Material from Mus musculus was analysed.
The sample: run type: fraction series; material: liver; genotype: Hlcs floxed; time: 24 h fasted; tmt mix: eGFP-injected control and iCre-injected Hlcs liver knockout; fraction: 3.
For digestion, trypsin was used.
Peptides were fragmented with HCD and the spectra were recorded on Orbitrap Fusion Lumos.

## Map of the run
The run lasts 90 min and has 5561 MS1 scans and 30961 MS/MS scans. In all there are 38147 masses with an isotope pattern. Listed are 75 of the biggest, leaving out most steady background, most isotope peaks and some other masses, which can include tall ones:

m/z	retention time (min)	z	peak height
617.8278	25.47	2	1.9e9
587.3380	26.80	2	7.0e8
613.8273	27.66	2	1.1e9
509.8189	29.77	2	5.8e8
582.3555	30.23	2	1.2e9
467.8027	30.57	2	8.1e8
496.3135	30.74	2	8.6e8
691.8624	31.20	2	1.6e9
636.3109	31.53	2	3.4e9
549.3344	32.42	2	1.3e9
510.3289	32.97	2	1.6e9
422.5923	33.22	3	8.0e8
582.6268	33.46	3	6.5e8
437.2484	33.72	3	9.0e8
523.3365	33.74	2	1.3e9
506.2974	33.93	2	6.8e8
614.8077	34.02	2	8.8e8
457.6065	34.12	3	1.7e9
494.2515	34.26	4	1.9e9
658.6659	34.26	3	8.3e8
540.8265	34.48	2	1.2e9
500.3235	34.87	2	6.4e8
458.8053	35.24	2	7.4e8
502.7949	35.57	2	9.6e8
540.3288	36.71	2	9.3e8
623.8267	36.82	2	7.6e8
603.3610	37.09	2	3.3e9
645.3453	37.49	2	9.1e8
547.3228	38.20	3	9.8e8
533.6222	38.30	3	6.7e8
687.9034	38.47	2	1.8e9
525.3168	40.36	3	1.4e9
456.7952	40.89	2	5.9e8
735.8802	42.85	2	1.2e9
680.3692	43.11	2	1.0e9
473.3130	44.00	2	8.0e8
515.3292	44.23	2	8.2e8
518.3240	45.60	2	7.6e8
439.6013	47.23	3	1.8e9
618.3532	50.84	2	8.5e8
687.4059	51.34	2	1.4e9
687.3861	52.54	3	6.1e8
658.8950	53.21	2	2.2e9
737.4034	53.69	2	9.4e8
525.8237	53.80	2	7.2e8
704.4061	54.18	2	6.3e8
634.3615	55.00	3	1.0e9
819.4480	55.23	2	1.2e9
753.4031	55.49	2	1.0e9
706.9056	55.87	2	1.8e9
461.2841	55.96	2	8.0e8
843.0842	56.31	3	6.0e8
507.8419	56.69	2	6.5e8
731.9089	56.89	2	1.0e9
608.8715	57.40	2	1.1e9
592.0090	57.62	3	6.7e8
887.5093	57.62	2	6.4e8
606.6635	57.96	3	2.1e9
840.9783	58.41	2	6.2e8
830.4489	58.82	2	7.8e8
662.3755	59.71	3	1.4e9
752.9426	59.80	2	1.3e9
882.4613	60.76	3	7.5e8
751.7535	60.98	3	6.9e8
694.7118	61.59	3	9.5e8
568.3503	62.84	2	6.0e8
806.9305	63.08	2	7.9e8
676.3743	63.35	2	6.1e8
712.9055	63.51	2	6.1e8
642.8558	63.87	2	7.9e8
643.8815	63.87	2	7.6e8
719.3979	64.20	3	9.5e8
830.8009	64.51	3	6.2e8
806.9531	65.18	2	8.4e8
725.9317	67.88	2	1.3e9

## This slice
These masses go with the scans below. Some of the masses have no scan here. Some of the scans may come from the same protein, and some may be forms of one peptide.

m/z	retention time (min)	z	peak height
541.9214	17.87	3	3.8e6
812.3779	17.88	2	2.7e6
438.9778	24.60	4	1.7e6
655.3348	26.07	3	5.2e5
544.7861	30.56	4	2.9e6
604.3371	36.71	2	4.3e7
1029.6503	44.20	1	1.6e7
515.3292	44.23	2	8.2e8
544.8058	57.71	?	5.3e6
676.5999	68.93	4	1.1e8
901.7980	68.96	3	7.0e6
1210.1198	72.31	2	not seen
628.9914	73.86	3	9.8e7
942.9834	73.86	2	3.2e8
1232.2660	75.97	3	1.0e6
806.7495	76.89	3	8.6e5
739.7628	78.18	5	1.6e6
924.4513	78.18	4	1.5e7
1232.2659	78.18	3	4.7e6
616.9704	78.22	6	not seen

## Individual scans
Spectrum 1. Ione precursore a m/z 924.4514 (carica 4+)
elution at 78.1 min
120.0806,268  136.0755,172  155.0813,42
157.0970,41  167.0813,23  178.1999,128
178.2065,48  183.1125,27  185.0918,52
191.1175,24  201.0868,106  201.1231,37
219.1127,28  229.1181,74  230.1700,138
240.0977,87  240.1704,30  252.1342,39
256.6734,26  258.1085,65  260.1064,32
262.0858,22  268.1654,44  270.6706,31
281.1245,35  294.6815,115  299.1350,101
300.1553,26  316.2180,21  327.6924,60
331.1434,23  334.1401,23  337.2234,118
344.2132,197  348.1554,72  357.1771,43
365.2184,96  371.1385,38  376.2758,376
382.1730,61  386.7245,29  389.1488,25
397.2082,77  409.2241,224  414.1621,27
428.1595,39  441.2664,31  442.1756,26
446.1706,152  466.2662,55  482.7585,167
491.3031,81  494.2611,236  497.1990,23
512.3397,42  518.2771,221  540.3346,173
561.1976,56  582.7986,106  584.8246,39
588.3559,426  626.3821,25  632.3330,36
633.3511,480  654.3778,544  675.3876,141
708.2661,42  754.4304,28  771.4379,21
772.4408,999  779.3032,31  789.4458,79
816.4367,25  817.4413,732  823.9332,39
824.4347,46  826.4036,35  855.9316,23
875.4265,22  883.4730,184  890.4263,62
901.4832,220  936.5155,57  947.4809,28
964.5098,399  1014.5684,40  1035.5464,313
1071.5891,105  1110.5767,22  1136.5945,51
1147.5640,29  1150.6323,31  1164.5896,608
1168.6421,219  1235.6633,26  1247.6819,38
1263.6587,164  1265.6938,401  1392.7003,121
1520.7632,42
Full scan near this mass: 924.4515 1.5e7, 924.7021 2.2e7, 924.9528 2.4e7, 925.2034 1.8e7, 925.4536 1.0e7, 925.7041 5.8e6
Rank 1: (tmt)-NPVNYFAEVEQMAFDPSNM(ox)PPGIEPSPDK(tmt) 95%
Fragment ions: 376.2758 = y1, 491.3031 = y2, 588.3559 = y3, 294.6815 = y3++, 675.3876 = y4, 772.4408 = y5, 386.7245 = y5++, 901.4832 = y6, 1014.5684 = y7, 1071.5891 = y8, 1168.6421 = y9, 584.8246 = y9++, 1265.6938 = y10, 633.3511 = y10++, 855.9316 = y14++, 344.2132 = b1, 441.2664 = b2, 540.3346 = b3, 654.3778 = b4, 817.4413 = b5, 964.5098 = b6, 1035.5464 = b7, 1164.5896 = b8, 1263.6587 = b9, 1392.7003 = b10, 1520.7632 = b11, 754.4304 = y5-H2O, 883.4730 = y6-H2O, 1150.6323 = y9-H2O, 1247.6819 = y10-H2O, 823.9332 = y14-CH4SO++, 947.4809 = b6-NH3, 1147.5640 = b8-NH3, 316.2180 = a1, 512.3397 = a3, 626.3821 = a4, 789.4458 = a5, 936.5155 = a6, 1136.5945 = a8, 1235.6633 = a9, 155.0813 = int(PG), 157.0970 = int(PS-CO), 167.0813 = int(PS-H2O), 185.0918 = int(PS), 191.1175 = int(FA-CO), 201.0868 = int(AE), 201.1231 = int(EV-CO), 219.1127 = int(FA), 229.1181 = int(EV), 240.0977 = int(EQ-H2O), 252.1342 = int(PPG), 258.1085 = int(EQ), 260.1064 = int(QM), 262.0858 = int(NM(ox)), 268.1654 = int(PGI), 281.1245 = int(PSN-H2O), 299.1350 = int(PSN), 300.1553 = int(AEV), 331.1434 = int(QMA), 334.1401 = int(AFD), 348.1554 = int(FAE), 357.1771 = int(VEQ), 365.2184 = int(PPGI), 371.1385 = int(EQM-H2O), 389.1488 = int(EQM), 397.2082 = int(PGIE), 414.1621 = int(DPSN), 446.1706 = int(PSNM(ox)), 494.2611 = int(PPGIE), 120.0806 = immonium F, 136.0755 = immonium Y, 230.1700 = intact tag, 824.4347 = y14-CH4SO++ 13C

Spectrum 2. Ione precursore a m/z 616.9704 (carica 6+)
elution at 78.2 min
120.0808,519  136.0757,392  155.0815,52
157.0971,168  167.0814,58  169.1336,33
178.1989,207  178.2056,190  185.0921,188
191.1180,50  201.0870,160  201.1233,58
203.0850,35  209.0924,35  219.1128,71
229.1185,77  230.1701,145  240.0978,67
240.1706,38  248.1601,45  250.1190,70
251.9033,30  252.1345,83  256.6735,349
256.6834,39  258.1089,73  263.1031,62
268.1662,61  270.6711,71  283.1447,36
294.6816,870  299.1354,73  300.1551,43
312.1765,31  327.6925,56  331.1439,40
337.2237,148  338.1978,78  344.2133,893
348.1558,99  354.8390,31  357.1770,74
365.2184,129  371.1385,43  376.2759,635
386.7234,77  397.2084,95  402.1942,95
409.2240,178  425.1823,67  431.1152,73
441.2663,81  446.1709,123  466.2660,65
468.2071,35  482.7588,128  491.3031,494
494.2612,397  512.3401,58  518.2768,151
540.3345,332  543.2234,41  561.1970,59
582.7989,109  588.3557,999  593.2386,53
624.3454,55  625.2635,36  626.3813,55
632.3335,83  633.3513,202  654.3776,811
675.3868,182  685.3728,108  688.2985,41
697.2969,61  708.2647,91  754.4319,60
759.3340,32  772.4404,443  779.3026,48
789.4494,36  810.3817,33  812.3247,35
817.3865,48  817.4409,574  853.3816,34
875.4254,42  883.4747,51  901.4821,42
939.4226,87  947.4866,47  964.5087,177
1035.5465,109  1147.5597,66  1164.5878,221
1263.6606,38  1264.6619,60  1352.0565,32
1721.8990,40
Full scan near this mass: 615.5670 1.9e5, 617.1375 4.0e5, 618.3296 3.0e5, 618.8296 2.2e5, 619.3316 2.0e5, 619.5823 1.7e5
Rank 1: (tmt)-NPVNYFAEVEQMAFDPSNM(ox)PPGIEPSPDK(tmt) isolated at M+2 55%; or (tmt)-NPVNYFAEVEQM(ox)AFDPSNMPPGIEPSPDK(tmt) isolated at M+2 35%
Same sequence; the site is what is uncertain.
Fragment ions for the leading candidate: 376.2759 = y1, 491.3031 = y2, 588.3557 = y3, 294.6816 = y3++, 675.3868 = y4, 338.1978 = y4++, 772.4404 = y5, 386.7234 = y5++, 901.4821 = y6, 633.3513 = y10++, 344.2133 = b1, 441.2663 = b2, 540.3345 = b3, 654.3776 = b4, 817.4409 = b5, 964.5087 = b6, 1035.5465 = b7, 1164.5878 = b8, 1263.6606 = b9, 754.4319 = y5-H2O, 883.4747 = y6-H2O, 624.3454 = y10-H2O++, 947.4866 = b6-NH3, 1147.5597 = b8-NH3, 512.3401 = a3, 626.3813 = a4, 789.4494 = a5, 155.0815 = int(PG), 157.0971 = int(PS-CO), 167.0814 = int(PS-H2O), 185.0921 = int(PS), 191.1180 = int(FA-CO), 201.0870 = int(AE), 201.1233 = int(EV-CO), 203.0850 = int(MA), 219.1128 = int(FA), 229.1185 = int(EV), 240.0978 = int(EQ-H2O), 252.1345 = int(PPG), 258.1089 = int(EQ), 263.1031 = int(FD), 268.1662 = int(PGI), 299.1354 = int(PSN), 300.1551 = int(AEV), 331.1439 = int(QMA), 348.1558 = int(FAE), 357.1770 = int(VEQ), 365.2184 = int(PPGI), 397.2084 = int(PGIE), 425.1823 = int(NYF), 446.1709 = int(PSNM(ox)), 494.2612 = int(PPGIE), 543.2234 = int(PSNM(ox)P), 120.0808 = immonium F, 136.0757 = immonium Y, 230.1701 = intact tag, 1264.6619 = b9 13C

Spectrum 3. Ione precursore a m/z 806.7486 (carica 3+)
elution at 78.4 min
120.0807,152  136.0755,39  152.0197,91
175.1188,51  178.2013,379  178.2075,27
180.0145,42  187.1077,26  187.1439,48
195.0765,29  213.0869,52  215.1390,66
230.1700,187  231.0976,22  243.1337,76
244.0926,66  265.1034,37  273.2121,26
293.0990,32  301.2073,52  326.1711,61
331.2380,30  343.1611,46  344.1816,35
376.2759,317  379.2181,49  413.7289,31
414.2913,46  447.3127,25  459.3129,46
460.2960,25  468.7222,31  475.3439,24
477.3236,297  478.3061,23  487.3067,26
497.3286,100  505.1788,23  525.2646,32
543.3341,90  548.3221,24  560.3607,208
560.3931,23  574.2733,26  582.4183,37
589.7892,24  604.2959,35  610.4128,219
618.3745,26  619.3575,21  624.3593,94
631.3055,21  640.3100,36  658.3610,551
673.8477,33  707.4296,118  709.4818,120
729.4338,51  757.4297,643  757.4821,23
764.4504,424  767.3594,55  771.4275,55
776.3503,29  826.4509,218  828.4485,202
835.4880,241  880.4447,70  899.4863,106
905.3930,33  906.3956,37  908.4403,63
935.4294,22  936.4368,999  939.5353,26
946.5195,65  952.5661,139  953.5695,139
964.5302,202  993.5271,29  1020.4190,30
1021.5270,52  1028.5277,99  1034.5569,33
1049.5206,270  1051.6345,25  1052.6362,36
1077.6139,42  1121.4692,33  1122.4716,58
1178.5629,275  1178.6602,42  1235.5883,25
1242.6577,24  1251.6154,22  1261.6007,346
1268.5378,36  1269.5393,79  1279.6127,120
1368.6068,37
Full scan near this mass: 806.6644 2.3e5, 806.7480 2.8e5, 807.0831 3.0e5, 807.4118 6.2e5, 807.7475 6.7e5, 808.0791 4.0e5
Rank 1: (tmt)-GPLLVQDVVFTDEMAHFDR 90%
Fragment ions: 175.1188 = y1, 574.2733 = y4, 776.3503 = y6, 905.3930 = y7, 1020.4190 = y8, 1121.4692 = y9, 1268.5378 = y10, 497.3286 = b3, 610.4128 = b4, 709.4818 = b5, 952.5661 = b7, 1051.6345 = b8, 582.4183 = a4, 120.0807 = immonium F, 230.1700 = intact tag, 906.3956 = y7 13C, 953.5695 = b7 13C

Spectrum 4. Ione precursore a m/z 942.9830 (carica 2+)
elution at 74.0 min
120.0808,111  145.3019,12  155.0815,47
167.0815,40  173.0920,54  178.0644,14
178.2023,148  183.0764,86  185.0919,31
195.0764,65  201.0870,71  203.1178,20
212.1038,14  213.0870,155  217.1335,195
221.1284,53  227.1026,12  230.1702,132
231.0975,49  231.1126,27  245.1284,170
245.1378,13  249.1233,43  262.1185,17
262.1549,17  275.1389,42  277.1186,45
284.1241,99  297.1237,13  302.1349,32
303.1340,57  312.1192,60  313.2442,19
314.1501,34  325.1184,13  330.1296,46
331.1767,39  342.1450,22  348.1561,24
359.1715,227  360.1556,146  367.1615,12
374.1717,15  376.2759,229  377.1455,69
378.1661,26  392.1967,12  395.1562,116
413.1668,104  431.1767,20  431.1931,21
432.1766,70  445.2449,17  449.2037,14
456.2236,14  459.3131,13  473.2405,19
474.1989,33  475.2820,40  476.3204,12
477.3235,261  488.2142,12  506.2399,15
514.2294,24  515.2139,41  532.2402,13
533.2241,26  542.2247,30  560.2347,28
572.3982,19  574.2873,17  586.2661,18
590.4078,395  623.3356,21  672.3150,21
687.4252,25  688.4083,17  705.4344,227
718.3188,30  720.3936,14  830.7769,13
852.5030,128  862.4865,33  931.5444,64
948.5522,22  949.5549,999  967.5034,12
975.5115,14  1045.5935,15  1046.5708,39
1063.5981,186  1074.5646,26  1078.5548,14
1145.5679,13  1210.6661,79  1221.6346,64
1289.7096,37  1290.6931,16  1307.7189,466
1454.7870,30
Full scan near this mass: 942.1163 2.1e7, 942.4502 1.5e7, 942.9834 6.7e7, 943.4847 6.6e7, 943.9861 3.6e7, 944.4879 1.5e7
Rank 1: EAETFPFNPFDLTK(tmt) 99%
Fragment ions: 376.2759 = y1, 477.3235 = y2, 590.4078 = y3, 705.4344 = y4, 852.5030 = y5, 949.5549 = y6, 1063.5981 = y7, 1210.6661 = y8, 1307.7189 = y9, 1454.7870 = y10, 201.0870 = b2, 330.1296 = b3, 431.1767 = b4, 459.3131 = y2-H2O, 572.3982 = y3-H2O, 687.4252 = y4-H2O, 688.4083 = y4-NH3, 931.5444 = y6-H2O, 1045.5935 = y7-H2O, 1046.5708 = y7-NH3, 1289.7096 = y9-H2O, 1290.6931 = y9-NH3, 183.0764 = b2-H2O, 312.1192 = b3-H2O, 413.1668 = b4-H2O, 560.2347 = b5-H2O, 173.0920 = a2, 302.1349 = a3, 212.1038 = int(NP), 213.0870 = int(ET-H2O), 217.1335 = int(FP-CO), 221.1284 = int(TF-CO), 231.0975 = int(ET), 231.1126 = int(TF-H2O), 245.1284 = int(FP), 249.1233 = int(TF), 262.1185 = int(FN), 359.1715 = int(PFN), 360.1556 = int(PFD), 378.1661 = int(ETF), 392.1967 = int(FPF), 449.2037 = int(AETF), 456.2236 = int(PFNP), 473.2405 = int(PFDL), 474.1989 = int(NPFD), 506.2399 = int(FPFN), 574.2873 = int(PFDLT), 718.3188 = int(PFNPFD), 120.0808 = immonium F, 230.1702 = intact tag

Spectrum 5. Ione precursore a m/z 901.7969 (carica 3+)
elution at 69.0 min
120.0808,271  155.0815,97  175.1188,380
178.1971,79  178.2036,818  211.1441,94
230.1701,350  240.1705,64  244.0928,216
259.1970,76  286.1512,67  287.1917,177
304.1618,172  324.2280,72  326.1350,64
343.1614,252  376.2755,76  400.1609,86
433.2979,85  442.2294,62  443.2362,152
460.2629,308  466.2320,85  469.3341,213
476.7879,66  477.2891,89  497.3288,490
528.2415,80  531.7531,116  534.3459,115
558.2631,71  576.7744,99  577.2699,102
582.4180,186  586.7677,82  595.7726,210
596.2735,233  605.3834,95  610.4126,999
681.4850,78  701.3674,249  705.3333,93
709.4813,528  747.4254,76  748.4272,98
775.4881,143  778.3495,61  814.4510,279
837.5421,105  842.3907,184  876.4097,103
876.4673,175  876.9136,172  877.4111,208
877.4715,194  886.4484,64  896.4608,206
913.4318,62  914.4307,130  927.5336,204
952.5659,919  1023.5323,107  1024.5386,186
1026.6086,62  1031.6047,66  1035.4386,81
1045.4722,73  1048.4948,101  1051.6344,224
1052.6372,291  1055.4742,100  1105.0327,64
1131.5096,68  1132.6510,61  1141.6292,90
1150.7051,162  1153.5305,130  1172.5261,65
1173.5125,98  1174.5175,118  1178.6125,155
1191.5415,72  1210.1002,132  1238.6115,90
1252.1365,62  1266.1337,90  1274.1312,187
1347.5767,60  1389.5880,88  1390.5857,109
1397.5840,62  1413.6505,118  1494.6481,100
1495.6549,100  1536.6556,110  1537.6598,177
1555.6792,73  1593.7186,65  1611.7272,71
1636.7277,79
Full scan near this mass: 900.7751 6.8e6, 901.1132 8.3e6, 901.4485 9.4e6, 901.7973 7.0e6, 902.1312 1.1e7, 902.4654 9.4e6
Against scan 3, the neutral mass is about 285.14 Da heavier. Shared peaks include scan 3's b3, b4, b5, b7, b8 and y1.
Rank 1: (tmt)-GPLLVQDVVFTDEMAHFDRER 99%
Fragment ions: 175.1188 = y1, 304.1618 = y2, 460.2629 = y3, 595.7726 = y9++, 876.4097 = y14++, 287.1917 = b1, 497.3288 = b3, 610.4126 = b4, 709.4813 = b5, 837.5421 = b6, 952.5659 = b7, 1051.6344 = b8, 1150.7051 = b9, 286.1512 = y2-H2O, 443.2362 = y3-NH3, 558.2631 = y4-NH3, 705.3333 = y5-NH3, 842.3907 = y6-NH3, 913.4318 = y7-NH3, 1172.5261 = y9-H2O, 1173.5125 = y9-NH3, 586.7677 = y9-H2O++, 1389.5880 = y11-NH3, 1536.6556 = y12-NH3, 259.1970 = a1, 469.3341 = a3, 582.4180 = a4, 681.4850 = a5, 211.1441 = int(PL), 244.0928 = int(QD), 324.2280 = int(PLL), 343.1614 = int(VQD), 400.1609 = int(HFD), 442.2294 = int(VQDV), 120.0808 = immonium F, 230.1701 = intact tag, 596.2735 = y9++ 13C, 876.9136 = y14++ 13C, 877.4111 = y14++ 13C2, 1052.6372 = b8 13C, 1174.5175 = y9-NH3 13C, 1390.5857 = y11-NH3 13C, 1537.6598 = y12-NH3 13C

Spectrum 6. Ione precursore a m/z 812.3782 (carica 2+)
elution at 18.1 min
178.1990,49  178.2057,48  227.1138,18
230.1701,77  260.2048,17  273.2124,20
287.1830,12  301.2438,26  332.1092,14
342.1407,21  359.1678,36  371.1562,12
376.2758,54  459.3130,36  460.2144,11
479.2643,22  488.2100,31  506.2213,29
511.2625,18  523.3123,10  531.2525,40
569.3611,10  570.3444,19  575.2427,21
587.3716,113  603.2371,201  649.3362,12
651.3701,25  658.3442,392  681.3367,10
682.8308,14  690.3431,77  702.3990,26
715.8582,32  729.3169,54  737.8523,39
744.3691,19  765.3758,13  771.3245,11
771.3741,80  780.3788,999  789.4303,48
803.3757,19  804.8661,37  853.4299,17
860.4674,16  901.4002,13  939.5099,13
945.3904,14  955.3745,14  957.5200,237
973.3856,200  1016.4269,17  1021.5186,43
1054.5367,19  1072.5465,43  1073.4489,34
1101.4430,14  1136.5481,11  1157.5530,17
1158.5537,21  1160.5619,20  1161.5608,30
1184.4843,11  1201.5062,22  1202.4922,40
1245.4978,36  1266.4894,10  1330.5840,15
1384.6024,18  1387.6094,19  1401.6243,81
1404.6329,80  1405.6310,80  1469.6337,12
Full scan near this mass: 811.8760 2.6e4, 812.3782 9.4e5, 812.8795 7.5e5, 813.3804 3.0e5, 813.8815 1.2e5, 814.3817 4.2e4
Rank 1: (ac)-SDSRDPASDQM(ox)K(tmt) 99%
Fragment ions: 376.2758 = y1, 523.3123 = y2, 651.3701 = y3, 853.4299 = y5, 1021.5186 = y7, 511.2625 = y7++, 1136.5481 = y8, 690.3431 = y10++, 332.1092 = b3, 488.2100 = b4, 603.2371 = b5, 771.3245 = b7, 973.3856 = b9, 1101.4430 = b10, 459.3130 = y2-CH4SO, 587.3716 = y3-CH4SO, 702.3990 = y4-CH4SO, 789.4303 = y5-CH4SO, 860.4674 = y6-CH4SO, 957.5200 = y7-CH4SO, 479.2643 = y7-CH4SO++, 1072.5465 = y8-CH4SO, 658.3442 = y10-CH4SO++, 681.3367 = y10-H2O++, 955.3745 = b9-H2O, 1184.4843 = b11-CH4SO, 460.2144 = a4, 575.2427 = a5, 945.3904 = a9, 1073.4489 = a10, 780.3788 = p-CH4SO++, 803.3757 = p-H2O++, 230.1701 = intact tag

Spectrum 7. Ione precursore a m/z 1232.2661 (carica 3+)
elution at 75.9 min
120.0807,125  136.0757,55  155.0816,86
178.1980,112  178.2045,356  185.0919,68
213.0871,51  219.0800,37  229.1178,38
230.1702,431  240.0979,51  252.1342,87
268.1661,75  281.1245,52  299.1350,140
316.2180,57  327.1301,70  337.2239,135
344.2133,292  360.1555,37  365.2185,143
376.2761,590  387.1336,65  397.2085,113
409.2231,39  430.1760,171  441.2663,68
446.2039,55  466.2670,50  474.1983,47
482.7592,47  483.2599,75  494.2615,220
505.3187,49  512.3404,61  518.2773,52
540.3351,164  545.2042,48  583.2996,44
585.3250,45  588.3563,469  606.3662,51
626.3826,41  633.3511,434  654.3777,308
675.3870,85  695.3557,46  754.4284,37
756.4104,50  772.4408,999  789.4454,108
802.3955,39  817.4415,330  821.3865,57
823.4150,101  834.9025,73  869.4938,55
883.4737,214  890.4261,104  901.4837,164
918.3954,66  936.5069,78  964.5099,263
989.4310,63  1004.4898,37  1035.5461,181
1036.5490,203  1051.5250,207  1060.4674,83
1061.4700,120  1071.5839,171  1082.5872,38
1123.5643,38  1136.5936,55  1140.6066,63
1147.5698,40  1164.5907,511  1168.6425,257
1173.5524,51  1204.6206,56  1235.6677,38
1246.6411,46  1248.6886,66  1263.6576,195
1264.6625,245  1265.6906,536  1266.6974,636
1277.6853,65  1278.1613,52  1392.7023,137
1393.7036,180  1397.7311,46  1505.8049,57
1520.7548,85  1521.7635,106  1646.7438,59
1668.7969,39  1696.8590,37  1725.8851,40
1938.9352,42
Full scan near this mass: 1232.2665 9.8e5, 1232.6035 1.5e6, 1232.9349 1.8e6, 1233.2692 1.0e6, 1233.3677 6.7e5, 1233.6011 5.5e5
Same neutral mass as scan 1, at another charge, but 2 min earlier. A modification may sit on another residue here, which would move the fragments between the two sites. Recurring here: scan 1's y3, y4, y5, y6, y8, y9, y10 and y10++.
Rank 1: (tmt)-NPVNYFAEVEQM(ox)AFDPSNMPPGIEPSPDK(tmt) 55%; or (tmt)-NPVNYFAEVEQMAFDPSNM(ox)PPGIEPSPDK(tmt) 45%
Same sequence; the site is what is uncertain.
Fragment ions for the leading candidate: 376.2761 = y1, 588.3563 = y3, 675.3870 = y4, 772.4408 = y5, 901.4837 = y6, 1071.5839 = y8, 1168.6425 = y9, 1265.6906 = y10, 633.3511 = y10++, 344.2133 = b1, 441.2663 = b2, 540.3351 = b3, 654.3777 = b4, 817.4415 = b5, 964.5099 = b6, 1035.5461 = b7, 1164.5907 = b8, 1263.6576 = b9, 1392.7023 = b10, 1520.7548 = b11, 754.4284 = y5-H2O, 883.4737 = y6-H2O, 1938.9352 = y16-H2O, 1147.5698 = b8-NH3, 1246.6411 = b9-NH3, 316.2180 = a1, 512.3404 = a3, 626.3826 = a4, 789.4454 = a5, 1136.5936 = a8, 1235.6677 = a9, 155.0816 = int(PG), 185.0919 = int(PS), 213.0871 = int(DP), 219.0800 = int(M(ox)A), 229.1178 = int(EV), 252.1342 = int(PPG), 268.1661 = int(PGI), 281.1245 = int(PSN-H2O), 299.1350 = int(PSN), 360.1555 = int(FDP), 365.2185 = int(PPGI), 397.2085 = int(PGIE), 430.1760 = int(PSNM), 494.2615 = int(PPGIE), 120.0807 = immonium F, 136.0757 = immonium Y, 230.1702 = intact tag, 1036.5490 = b7 13C, 1264.6625 = b9 13C, 1266.6974 = y10 13C, 1393.7036 = b10 13C, 1521.7635 = b11 13C

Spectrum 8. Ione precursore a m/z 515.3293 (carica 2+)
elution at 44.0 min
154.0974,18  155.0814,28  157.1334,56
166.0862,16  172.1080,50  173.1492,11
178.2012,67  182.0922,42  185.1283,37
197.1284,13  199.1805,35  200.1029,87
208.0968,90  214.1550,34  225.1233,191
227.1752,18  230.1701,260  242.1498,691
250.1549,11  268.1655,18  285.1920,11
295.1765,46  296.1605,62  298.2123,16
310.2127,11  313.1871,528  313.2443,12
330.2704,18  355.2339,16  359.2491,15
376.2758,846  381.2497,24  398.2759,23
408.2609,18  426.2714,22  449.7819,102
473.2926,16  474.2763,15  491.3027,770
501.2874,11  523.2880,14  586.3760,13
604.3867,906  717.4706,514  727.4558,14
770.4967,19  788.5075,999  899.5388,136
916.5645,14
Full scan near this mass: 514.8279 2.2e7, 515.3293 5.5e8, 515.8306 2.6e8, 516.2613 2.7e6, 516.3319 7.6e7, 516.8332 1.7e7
Rank 1: IQALLDK(tmt) 99%
Fragment ions: 376.2758 = y1, 491.3027 = y2, 604.3867 = y3, 717.4706 = y4, 788.5075 = y5, 916.5645 = y6, 242.1498 = b2, 313.1871 = b3, 426.2714 = b4, 359.2491 = y1-NH3, 473.2926 = y2-H2O, 474.2763 = y2-NH3, 586.3760 = y3-H2O, 770.4967 = y5-H2O, 899.5388 = y6-NH3, 449.7819 = y6-H2O++, 225.1233 = b2-NH3, 295.1765 = b3-H2O, 296.1605 = b3-NH3, 408.2609 = b4-H2O, 214.1550 = a2, 285.1920 = a3, 398.2759 = a4, 157.1334 = int(AL-CO), 172.1080 = int(QA-CO), 185.1283 = int(AL), 199.1805 = int(LL-CO), 200.1029 = int(QA), 227.1752 = int(LL), 298.2123 = int(ALL), 230.1701 = intact tag

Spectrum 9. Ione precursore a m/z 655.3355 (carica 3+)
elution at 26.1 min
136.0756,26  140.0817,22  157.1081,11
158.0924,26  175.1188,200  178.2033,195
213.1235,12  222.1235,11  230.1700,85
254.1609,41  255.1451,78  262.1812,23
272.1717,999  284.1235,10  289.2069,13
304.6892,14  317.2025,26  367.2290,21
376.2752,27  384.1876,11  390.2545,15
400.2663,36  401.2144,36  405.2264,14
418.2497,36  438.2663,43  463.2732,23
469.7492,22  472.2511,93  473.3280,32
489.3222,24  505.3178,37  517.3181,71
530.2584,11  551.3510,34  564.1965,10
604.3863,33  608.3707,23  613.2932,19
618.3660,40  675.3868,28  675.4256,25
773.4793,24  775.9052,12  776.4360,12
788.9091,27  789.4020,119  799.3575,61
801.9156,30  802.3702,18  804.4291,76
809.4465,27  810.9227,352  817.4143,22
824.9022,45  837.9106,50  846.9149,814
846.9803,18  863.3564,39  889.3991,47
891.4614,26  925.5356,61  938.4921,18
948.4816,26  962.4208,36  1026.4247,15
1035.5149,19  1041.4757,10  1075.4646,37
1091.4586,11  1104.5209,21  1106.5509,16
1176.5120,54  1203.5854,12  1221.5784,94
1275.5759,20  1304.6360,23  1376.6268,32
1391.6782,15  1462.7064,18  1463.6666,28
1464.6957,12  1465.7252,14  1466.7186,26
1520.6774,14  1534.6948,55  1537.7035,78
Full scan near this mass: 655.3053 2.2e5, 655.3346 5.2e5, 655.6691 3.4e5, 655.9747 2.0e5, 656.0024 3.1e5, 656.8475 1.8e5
Rank 1: (tmt)-STVTGESGSADTVRDPR 99%
Fragment ions: 175.1188 = y1, 272.1717 = y2, 317.2025 = b1, 418.2497 = b2, 517.3181 = b3, 618.3660 = b4, 675.3868 = b5, 804.4291 = b6, 891.4614 = b7, 948.4816 = b8, 1035.5149 = b9, 1106.5509 = b10, 1221.5784 = b11, 789.4020 = b14++, 846.9149 = b15++, 157.1081 = y1-H2O, 158.0924 = y1-NH3, 254.1609 = y2-H2O, 255.1451 = y2-NH3, 837.9106 = b15-H2O++, 289.2069 = a1, 390.2545 = a2, 489.3222 = a3, 776.4360 = a6, 472.2511 = int(DTVR), 230.1700 = intact tag

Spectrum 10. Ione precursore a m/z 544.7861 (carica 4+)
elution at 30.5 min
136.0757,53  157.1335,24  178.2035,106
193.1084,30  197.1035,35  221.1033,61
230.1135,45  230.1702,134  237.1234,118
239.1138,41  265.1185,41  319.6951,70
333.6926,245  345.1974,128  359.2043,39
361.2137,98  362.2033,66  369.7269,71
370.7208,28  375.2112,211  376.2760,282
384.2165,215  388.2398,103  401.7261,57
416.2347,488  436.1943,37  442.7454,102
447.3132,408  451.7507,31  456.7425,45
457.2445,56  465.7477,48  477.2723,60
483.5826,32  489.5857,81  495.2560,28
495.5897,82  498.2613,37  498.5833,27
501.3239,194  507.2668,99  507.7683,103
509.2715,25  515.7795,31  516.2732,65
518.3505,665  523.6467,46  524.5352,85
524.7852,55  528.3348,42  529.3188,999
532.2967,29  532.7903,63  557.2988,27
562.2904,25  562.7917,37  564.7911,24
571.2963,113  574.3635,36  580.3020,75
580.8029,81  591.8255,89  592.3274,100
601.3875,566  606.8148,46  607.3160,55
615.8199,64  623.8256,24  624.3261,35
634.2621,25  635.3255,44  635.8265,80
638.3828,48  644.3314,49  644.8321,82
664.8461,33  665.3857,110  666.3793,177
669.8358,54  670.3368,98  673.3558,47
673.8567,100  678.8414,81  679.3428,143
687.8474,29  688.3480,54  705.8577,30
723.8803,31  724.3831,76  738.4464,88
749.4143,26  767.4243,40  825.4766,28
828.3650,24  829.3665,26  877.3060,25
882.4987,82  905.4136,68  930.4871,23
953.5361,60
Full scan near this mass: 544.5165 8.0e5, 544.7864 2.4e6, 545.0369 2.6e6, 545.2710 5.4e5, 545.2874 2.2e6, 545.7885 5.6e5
Rank 1: (tmt)-N(deam)AIHTYTQAGSHM(ox)AAK(tmt) 99%
Fragment ions: 376.2760 = y1, 447.3132 = y2, 518.3505 = y3, 665.3857 = y4, 401.7261 = y5++, 509.2715 = y8++, 623.8256 = y10++, 345.1974 = b1, 416.2347 = b2, 529.3188 = b3, 666.3793 = b4, 333.6926 = b4++, 767.4243 = b5, 384.2165 = b5++, 930.4871 = b6, 465.7477 = b6++, 516.2732 = b7++, 580.3020 = b8++, 615.8199 = b9++, 644.3314 = b10++, 687.8474 = b11++, 601.3875 = y4-CH4SO, 738.4464 = y5-CH4SO, 369.7269 = y5-CH4SO++, 825.4766 = y6-CH4SO, 882.4987 = y7-CH4SO, 953.5361 = y8-CH4SO, 477.2723 = y8-CH4SO++, 564.7911 = y9-NH3++, 591.8255 = y10-CH4SO++, 749.4143 = b5-H2O, 375.2112 = b5-H2O++, 456.7425 = b6-H2O++, 507.2668 = b7-H2O++, 571.2963 = b8-H2O++, 606.8148 = b9-H2O++, 635.3255 = b10-H2O++, 678.8414 = b11-H2O++, 388.2398 = a2, 501.3239 = a3, 638.3828 = a4, 221.1033 = int(HT-H2O), 230.1135 = int(TQ), 237.1234 = int(TY-CO), 239.1138 = int(HT), 265.1185 = int(TY), 136.0757 = immonium Y, 230.1702 = intact tag, 507.7683 = b7-H2O++ 13C, 580.8029 = b8++ 13C, 592.3274 = y10-CH4SO++ 13C, 607.3160 = b9-H2O++ 13C, 624.3261 = y10++ 13C

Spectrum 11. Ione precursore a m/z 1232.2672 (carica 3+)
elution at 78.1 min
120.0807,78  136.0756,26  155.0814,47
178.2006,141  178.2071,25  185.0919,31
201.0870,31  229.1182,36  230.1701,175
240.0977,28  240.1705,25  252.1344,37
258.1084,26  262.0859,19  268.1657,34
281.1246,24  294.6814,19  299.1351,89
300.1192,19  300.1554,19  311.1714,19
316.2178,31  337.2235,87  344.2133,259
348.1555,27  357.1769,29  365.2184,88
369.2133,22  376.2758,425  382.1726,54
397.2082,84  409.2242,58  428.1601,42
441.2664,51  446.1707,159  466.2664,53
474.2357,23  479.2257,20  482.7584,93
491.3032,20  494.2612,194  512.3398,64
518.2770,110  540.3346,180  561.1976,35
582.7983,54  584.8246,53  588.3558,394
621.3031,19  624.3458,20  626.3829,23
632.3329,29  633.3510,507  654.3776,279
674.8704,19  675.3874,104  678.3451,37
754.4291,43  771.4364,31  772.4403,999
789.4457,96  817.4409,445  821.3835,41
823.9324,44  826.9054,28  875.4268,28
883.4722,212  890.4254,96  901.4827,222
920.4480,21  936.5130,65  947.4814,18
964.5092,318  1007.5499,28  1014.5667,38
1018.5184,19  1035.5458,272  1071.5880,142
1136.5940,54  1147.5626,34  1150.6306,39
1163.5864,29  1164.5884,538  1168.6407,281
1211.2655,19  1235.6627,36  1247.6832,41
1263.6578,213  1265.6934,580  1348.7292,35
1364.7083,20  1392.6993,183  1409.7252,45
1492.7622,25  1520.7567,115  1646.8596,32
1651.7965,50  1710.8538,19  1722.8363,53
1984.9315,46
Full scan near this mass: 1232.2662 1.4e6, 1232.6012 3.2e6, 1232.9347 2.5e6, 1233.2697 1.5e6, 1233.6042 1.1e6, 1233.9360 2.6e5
The same neutral mass as scan 1, at another charge and at about the same time. Recurring here: scan 1's y5, y6, y7, y8, y9, y9++, y10 and y10++.
Rank 1: (tmt)-NPVNYFAEVEQMAFDPSNM(ox)PPGIEPSPDK(tmt) 99%
Fragment ions: 376.2758 = y1, 491.3032 = y2, 588.3558 = y3, 294.6814 = y3++, 675.3874 = y4, 772.4403 = y5, 901.4827 = y6, 1014.5667 = y7, 1071.5880 = y8, 1168.6407 = y9, 584.8246 = y9++, 1265.6934 = y10, 633.3510 = y10++, 1710.8538 = y14, 344.2133 = b1, 441.2664 = b2, 540.3346 = b3, 654.3776 = b4, 817.4409 = b5, 964.5092 = b6, 1035.5458 = b7, 1164.5884 = b8, 1263.6578 = b9, 1392.6993 = b10, 1520.7567 = b11, 1651.7965 = b12, 1722.8363 = b13, 1984.9315 = b15, 754.4291 = y5-H2O, 883.4722 = y6-H2O, 1150.6306 = y9-H2O, 1247.6832 = y10-H2O, 624.3458 = y10-H2O++, 1348.7292 = y11-CH4SO, 1646.8596 = y14-CH4SO, 947.4814 = b6-NH3, 1018.5184 = b7-NH3, 1147.5626 = b8-NH3, 316.2178 = a1, 512.3398 = a3, 626.3829 = a4, 789.4457 = a5, 936.5130 = a6, 1007.5499 = a7, 1136.5940 = a8, 1235.6627 = a9, 1364.7083 = a10, 1492.7622 = a11, 155.0814 = int(PG), 185.0919 = int(PS), 201.0870 = int(AE), 229.1182 = int(EV), 240.0977 = int(EQ-H2O), 252.1344 = int(PPG), 258.1084 = int(EQ), 262.0859 = int(NM(ox)), 268.1657 = int(PGI), 281.1246 = int(PSN-H2O), 299.1351 = int(PSN), 300.1192 = int(DPS), 300.1554 = int(AEV), 311.1714 = int(PVN), 348.1555 = int(FAE), 357.1769 = int(VEQ), 365.2184 = int(PPGI), 397.2082 = int(PGIE), 446.1707 = int(PSNM(ox)), 474.2357 = int(PVNY), 494.2612 = int(PPGIE), 621.3031 = int(PVNYF), 120.0807 = immonium F, 136.0756 = immonium Y, 230.1701 = intact tag

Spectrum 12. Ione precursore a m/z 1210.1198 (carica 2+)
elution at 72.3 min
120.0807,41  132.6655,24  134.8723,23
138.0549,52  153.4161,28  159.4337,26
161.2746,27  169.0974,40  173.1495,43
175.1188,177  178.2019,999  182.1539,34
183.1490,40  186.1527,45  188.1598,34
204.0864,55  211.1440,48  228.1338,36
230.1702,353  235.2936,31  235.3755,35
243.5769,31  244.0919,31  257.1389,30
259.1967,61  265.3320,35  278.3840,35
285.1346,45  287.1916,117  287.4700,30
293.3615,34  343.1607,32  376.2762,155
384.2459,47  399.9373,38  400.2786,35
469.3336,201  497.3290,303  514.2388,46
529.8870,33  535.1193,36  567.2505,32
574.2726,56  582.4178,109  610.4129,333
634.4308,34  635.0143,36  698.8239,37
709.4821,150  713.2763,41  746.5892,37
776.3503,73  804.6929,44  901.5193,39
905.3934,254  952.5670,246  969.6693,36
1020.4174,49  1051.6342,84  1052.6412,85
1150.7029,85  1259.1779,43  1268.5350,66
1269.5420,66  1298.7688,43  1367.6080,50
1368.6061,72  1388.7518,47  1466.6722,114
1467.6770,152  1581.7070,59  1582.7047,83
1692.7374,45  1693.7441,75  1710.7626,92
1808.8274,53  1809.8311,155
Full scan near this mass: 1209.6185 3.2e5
Rank 1: (tmt)-GPLLVQDVVFTDEMAHFDR isolated at M+1 99%
Fragment ions: 175.1188 = y1, 574.2726 = y4, 776.3503 = y6, 905.3934 = y7, 1020.4174 = y8, 1268.5350 = y10, 1367.6080 = y11, 1466.6722 = y12, 1581.7070 = y13, 1808.8274 = y15, 287.1916 = b1, 384.2459 = b2, 497.3290 = b3, 610.4129 = b4, 709.4821 = b5, 952.5670 = b7, 1051.6342 = b8, 1150.7029 = b9, 1692.7374 = y14-NH3, 259.1967 = a1, 469.3336 = a3, 582.4178 = a4, 183.1490 = int(PL-CO), 211.1440 = int(PL), 228.1338 = int(VQ), 244.0919 = int(QD), 257.1389 = int(HF-CO), 285.1346 = int(HF), 343.1607 = int(VQD), 120.0807 = immonium F, 230.1702 = intact tag, 1052.6412 = b8 13C, 1269.5420 = y10 13C, 1368.6061 = y11 13C, 1467.6770 = y12 13C, 1582.7047 = y13 13C, 1693.7441 = y14-NH3 13C, 1809.8311 = y15 13C

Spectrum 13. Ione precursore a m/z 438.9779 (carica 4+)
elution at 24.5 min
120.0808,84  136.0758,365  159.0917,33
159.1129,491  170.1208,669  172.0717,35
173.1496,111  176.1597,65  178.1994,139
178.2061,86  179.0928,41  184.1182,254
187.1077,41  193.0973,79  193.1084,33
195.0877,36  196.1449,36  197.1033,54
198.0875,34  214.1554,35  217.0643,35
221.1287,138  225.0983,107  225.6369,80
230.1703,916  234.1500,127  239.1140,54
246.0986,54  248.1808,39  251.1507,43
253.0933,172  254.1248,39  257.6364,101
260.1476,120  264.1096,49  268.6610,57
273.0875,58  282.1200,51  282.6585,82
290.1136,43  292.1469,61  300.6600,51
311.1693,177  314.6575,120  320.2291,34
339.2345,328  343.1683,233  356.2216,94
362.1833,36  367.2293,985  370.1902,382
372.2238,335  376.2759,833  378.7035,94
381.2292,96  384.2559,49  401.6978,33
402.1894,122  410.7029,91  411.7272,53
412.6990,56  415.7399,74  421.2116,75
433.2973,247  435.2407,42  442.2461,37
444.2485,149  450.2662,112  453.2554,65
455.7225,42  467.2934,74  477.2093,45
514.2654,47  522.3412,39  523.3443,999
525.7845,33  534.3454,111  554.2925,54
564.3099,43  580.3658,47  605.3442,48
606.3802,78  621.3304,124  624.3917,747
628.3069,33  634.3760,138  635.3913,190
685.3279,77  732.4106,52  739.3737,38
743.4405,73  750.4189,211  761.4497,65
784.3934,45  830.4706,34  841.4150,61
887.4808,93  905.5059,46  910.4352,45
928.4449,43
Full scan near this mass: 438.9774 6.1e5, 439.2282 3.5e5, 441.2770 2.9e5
Rank 1: (tmt)-HM(ox)NGYGSHTFK(tmt) 99%
Fragment ions: 376.2759 = y1, 523.3443 = y2, 624.3917 = y3, 761.4497 = y4, 381.2292 = y4++, 905.5059 = y6, 453.2554 = y6++, 367.2293 = b1, 184.1182 = b1++, 514.2654 = b2, 257.6364 = b2++, 628.3069 = b3, 314.6575 = b3++, 685.3279 = b4, 343.1683 = b4++, 606.3802 = y3-H2O, 743.4405 = y4-H2O, 372.2238 = y4-H2O++, 830.4706 = y5-H2O, 415.7399 = y5-H2O++, 444.2485 = y6-H2O++, 525.7845 = y7-H2O++, 554.2925 = y8-H2O++, 450.2662 = b2-CH4SO, 564.3099 = b3-CH4SO, 621.3304 = b4-CH4SO, 784.3934 = b5-CH4SO, 841.4150 = b6-CH4SO, 928.4449 = b7-CH4SO, 339.2345 = a1, 172.0717 = int(NG), 197.1033 = int(SH-CO), 225.0983 = int(SH), 239.1140 = int(HT), 264.1096 = int(GSH-H2O), 282.1200 = int(GSH), 120.0808 = immonium F, 136.0758 = immonium Y, 230.1703 = intact tag

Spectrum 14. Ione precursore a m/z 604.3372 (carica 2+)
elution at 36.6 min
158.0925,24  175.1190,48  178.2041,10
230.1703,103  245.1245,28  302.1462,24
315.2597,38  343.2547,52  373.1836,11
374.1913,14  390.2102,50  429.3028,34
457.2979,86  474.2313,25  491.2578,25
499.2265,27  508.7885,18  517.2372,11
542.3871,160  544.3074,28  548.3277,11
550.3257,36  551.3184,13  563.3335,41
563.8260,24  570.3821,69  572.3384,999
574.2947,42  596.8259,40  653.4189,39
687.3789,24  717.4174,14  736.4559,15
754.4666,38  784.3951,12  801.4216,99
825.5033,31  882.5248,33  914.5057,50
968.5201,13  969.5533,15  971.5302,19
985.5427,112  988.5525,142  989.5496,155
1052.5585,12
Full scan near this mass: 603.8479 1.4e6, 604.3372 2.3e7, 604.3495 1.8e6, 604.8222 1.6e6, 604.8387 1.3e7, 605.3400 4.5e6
Rank 1: (tmt)-LNIM(ox)TAGSR 99%
Fragment ions: 175.1190 = y1, 390.2102 = y4, 491.2578 = y5, 343.2547 = b1, 457.2979 = b2, 570.3821 = b3, 717.4174 = b4, 158.0925 = y1-NH3, 245.1245 = y2-NH3, 302.1462 = y3-NH3, 373.1836 = y4-NH3, 474.2313 = y5-NH3, 574.2947 = y6-CH4SO, 687.3789 = y7-CH4SO, 801.4216 = y8-CH4SO, 653.4189 = b4-CH4SO, 754.4666 = b5-CH4SO, 825.5033 = b6-CH4SO, 882.5248 = b7-CH4SO, 969.5533 = b8-CH4SO, 315.2597 = a1, 429.3028 = a2, 542.3871 = a3, 572.3384 = p-CH4SO++, 230.1703 = intact tag

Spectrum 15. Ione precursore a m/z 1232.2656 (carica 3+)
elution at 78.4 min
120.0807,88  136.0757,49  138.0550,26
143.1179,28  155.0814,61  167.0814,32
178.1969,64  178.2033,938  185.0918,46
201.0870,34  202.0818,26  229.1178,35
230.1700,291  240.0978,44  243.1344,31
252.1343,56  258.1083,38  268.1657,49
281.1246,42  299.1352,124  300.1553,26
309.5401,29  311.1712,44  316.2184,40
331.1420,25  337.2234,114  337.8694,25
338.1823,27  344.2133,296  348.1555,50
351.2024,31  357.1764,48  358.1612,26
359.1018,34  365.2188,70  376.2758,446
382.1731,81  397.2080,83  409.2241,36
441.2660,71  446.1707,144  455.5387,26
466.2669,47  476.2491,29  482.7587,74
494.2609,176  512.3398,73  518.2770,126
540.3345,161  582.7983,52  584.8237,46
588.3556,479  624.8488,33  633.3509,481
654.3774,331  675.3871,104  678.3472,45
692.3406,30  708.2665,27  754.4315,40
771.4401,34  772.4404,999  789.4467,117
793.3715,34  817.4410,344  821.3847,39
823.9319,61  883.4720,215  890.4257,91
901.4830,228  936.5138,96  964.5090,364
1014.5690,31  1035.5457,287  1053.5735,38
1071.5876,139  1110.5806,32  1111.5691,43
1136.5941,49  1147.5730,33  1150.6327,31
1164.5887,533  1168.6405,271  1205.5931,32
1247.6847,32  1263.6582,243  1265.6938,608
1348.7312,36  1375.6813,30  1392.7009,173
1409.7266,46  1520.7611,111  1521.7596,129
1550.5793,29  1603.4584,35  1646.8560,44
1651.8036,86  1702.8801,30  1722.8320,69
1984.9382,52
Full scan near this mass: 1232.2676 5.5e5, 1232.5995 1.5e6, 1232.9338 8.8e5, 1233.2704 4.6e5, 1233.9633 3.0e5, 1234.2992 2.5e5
The same neutral mass as scan 1, at another charge and at about the same time. The peaks in common include scan 1's y5, y6, y7, y8, y9, y9++, y10 and y10++.
Rank 1: (tmt)-NPVNYFAEVEQMAFDPSNM(ox)PPGIEPSPDK(tmt) 99%
Fragment ions: 376.2758 = y1, 588.3556 = y3, 675.3871 = y4, 772.4404 = y5, 901.4830 = y6, 1014.5690 = y7, 1071.5876 = y8, 1168.6405 = y9, 584.8237 = y9++, 1265.6938 = y10, 633.3509 = y10++, 344.2133 = b1, 441.2660 = b2, 540.3345 = b3, 654.3774 = b4, 817.4410 = b5, 964.5090 = b6, 1035.5457 = b7, 1164.5887 = b8, 1263.6582 = b9, 1392.7009 = b10, 1520.7611 = b11, 1651.8036 = b12, 1722.8320 = b13, 1984.9382 = b15, 754.4315 = y5-H2O, 883.4720 = y6-H2O, 1053.5735 = y8-H2O, 1150.6327 = y9-H2O, 1247.6847 = y10-H2O, 1348.7312 = y11-CH4SO, 1646.8560 = y14-CH4SO, 1147.5730 = b8-NH3, 1375.6813 = b10-NH3, 316.2184 = a1, 512.3398 = a3, 789.4467 = a5, 936.5138 = a6, 1136.5941 = a8, 155.0814 = int(PG), 167.0814 = int(PS-H2O), 185.0918 = int(PS), 201.0870 = int(AE), 202.0818 = int(SN), 229.1178 = int(EV), 240.0978 = int(EQ-H2O), 243.1344 = int(IE), 252.1343 = int(PPG), 258.1083 = int(EQ), 268.1657 = int(PGI), 281.1246 = int(PSN-H2O), 299.1352 = int(PSN), 300.1553 = int(AEV), 311.1712 = int(PVN), 331.1420 = int(QMA), 348.1555 = int(FAE), 357.1764 = int(VEQ), 358.1612 = int(EVE), 365.2188 = int(PPGI), 382.1731 = int(YFA), 397.2080 = int(PGIE), 446.1707 = int(PSNM(ox)), 494.2609 = int(PPGIE), 692.3406 = int(PVNYFA), 120.0807 = immonium F, 136.0757 = immonium Y, 230.1700 = intact tag, 1521.7596 = b11 13C

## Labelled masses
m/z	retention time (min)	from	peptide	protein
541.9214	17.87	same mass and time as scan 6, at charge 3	(ac)-SDSRDPASDQM(ox)K(tmt)	Cat
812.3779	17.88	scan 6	(ac)-SDSRDPASDQM(ox)K(tmt)	Cat
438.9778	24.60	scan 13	(tmt)-HM(ox)NGYGSHTFK(tmt)	Cat
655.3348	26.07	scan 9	(tmt)-STVTGESGSADTVRDPR	Cat
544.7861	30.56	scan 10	(tmt)-N(deam)AIHTYTQAGSHM(ox)AAK(tmt)	Cat
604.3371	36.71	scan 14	(tmt)-LNIM(ox)TAGSR	Cat
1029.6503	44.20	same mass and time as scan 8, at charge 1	IQALLDK(tmt)	Cat
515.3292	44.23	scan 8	IQALLDK(tmt)	Cat
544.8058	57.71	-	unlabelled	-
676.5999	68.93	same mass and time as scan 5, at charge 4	(tmt)-GPLLVQDVVFTDEMAHFDRER	Cat
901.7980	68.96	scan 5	(tmt)-GPLLVQDVVFTDEMAHFDRER	Cat
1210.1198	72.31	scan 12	(tmt)-GPLLVQDVVFTDEMAHFDR isolated at M+1	Cat
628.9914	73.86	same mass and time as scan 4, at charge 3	EAETFPFNPFDLTK(tmt)	Cat
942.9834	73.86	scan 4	EAETFPFNPFDLTK(tmt)	Cat
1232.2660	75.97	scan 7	(tmt)-NPVNYFAEVEQM(ox)AFDPSNMPPGIEPSPDK(tmt) (site uncertain)	Cat
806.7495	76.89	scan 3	(tmt)-GPLLVQDVVFTDEMAHFDR	Cat
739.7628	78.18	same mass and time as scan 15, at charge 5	(tmt)-NPVNYFAEVEQMAFDPSNM(ox)PPGIEPSPDK(tmt)	Cat
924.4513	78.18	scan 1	(tmt)-NPVNYFAEVEQMAFDPSNM(ox)PPGIEPSPDK(tmt)	Cat
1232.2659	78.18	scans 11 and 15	(tmt)-NPVNYFAEVEQMAFDPSNM(ox)PPGIEPSPDK(tmt)	Cat
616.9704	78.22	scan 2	(tmt)-NPVNYFAEVEQMAFDPSNM(ox)PPGIEPSPDK(tmt) isolated at M+2 (site uncertain)	Cat

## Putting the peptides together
- Scans 1, 2, 3, 4, 5, 6, 7, 8, 9, 10, 11, 12, 13, 14 and 15: 10 peptides of Catalase (Cat, P24270). These scans cover residues 2-13, 39-68, 114-130, 211-221, 288-301, 321-349, 493-499 and 507-522 of its 527 residues.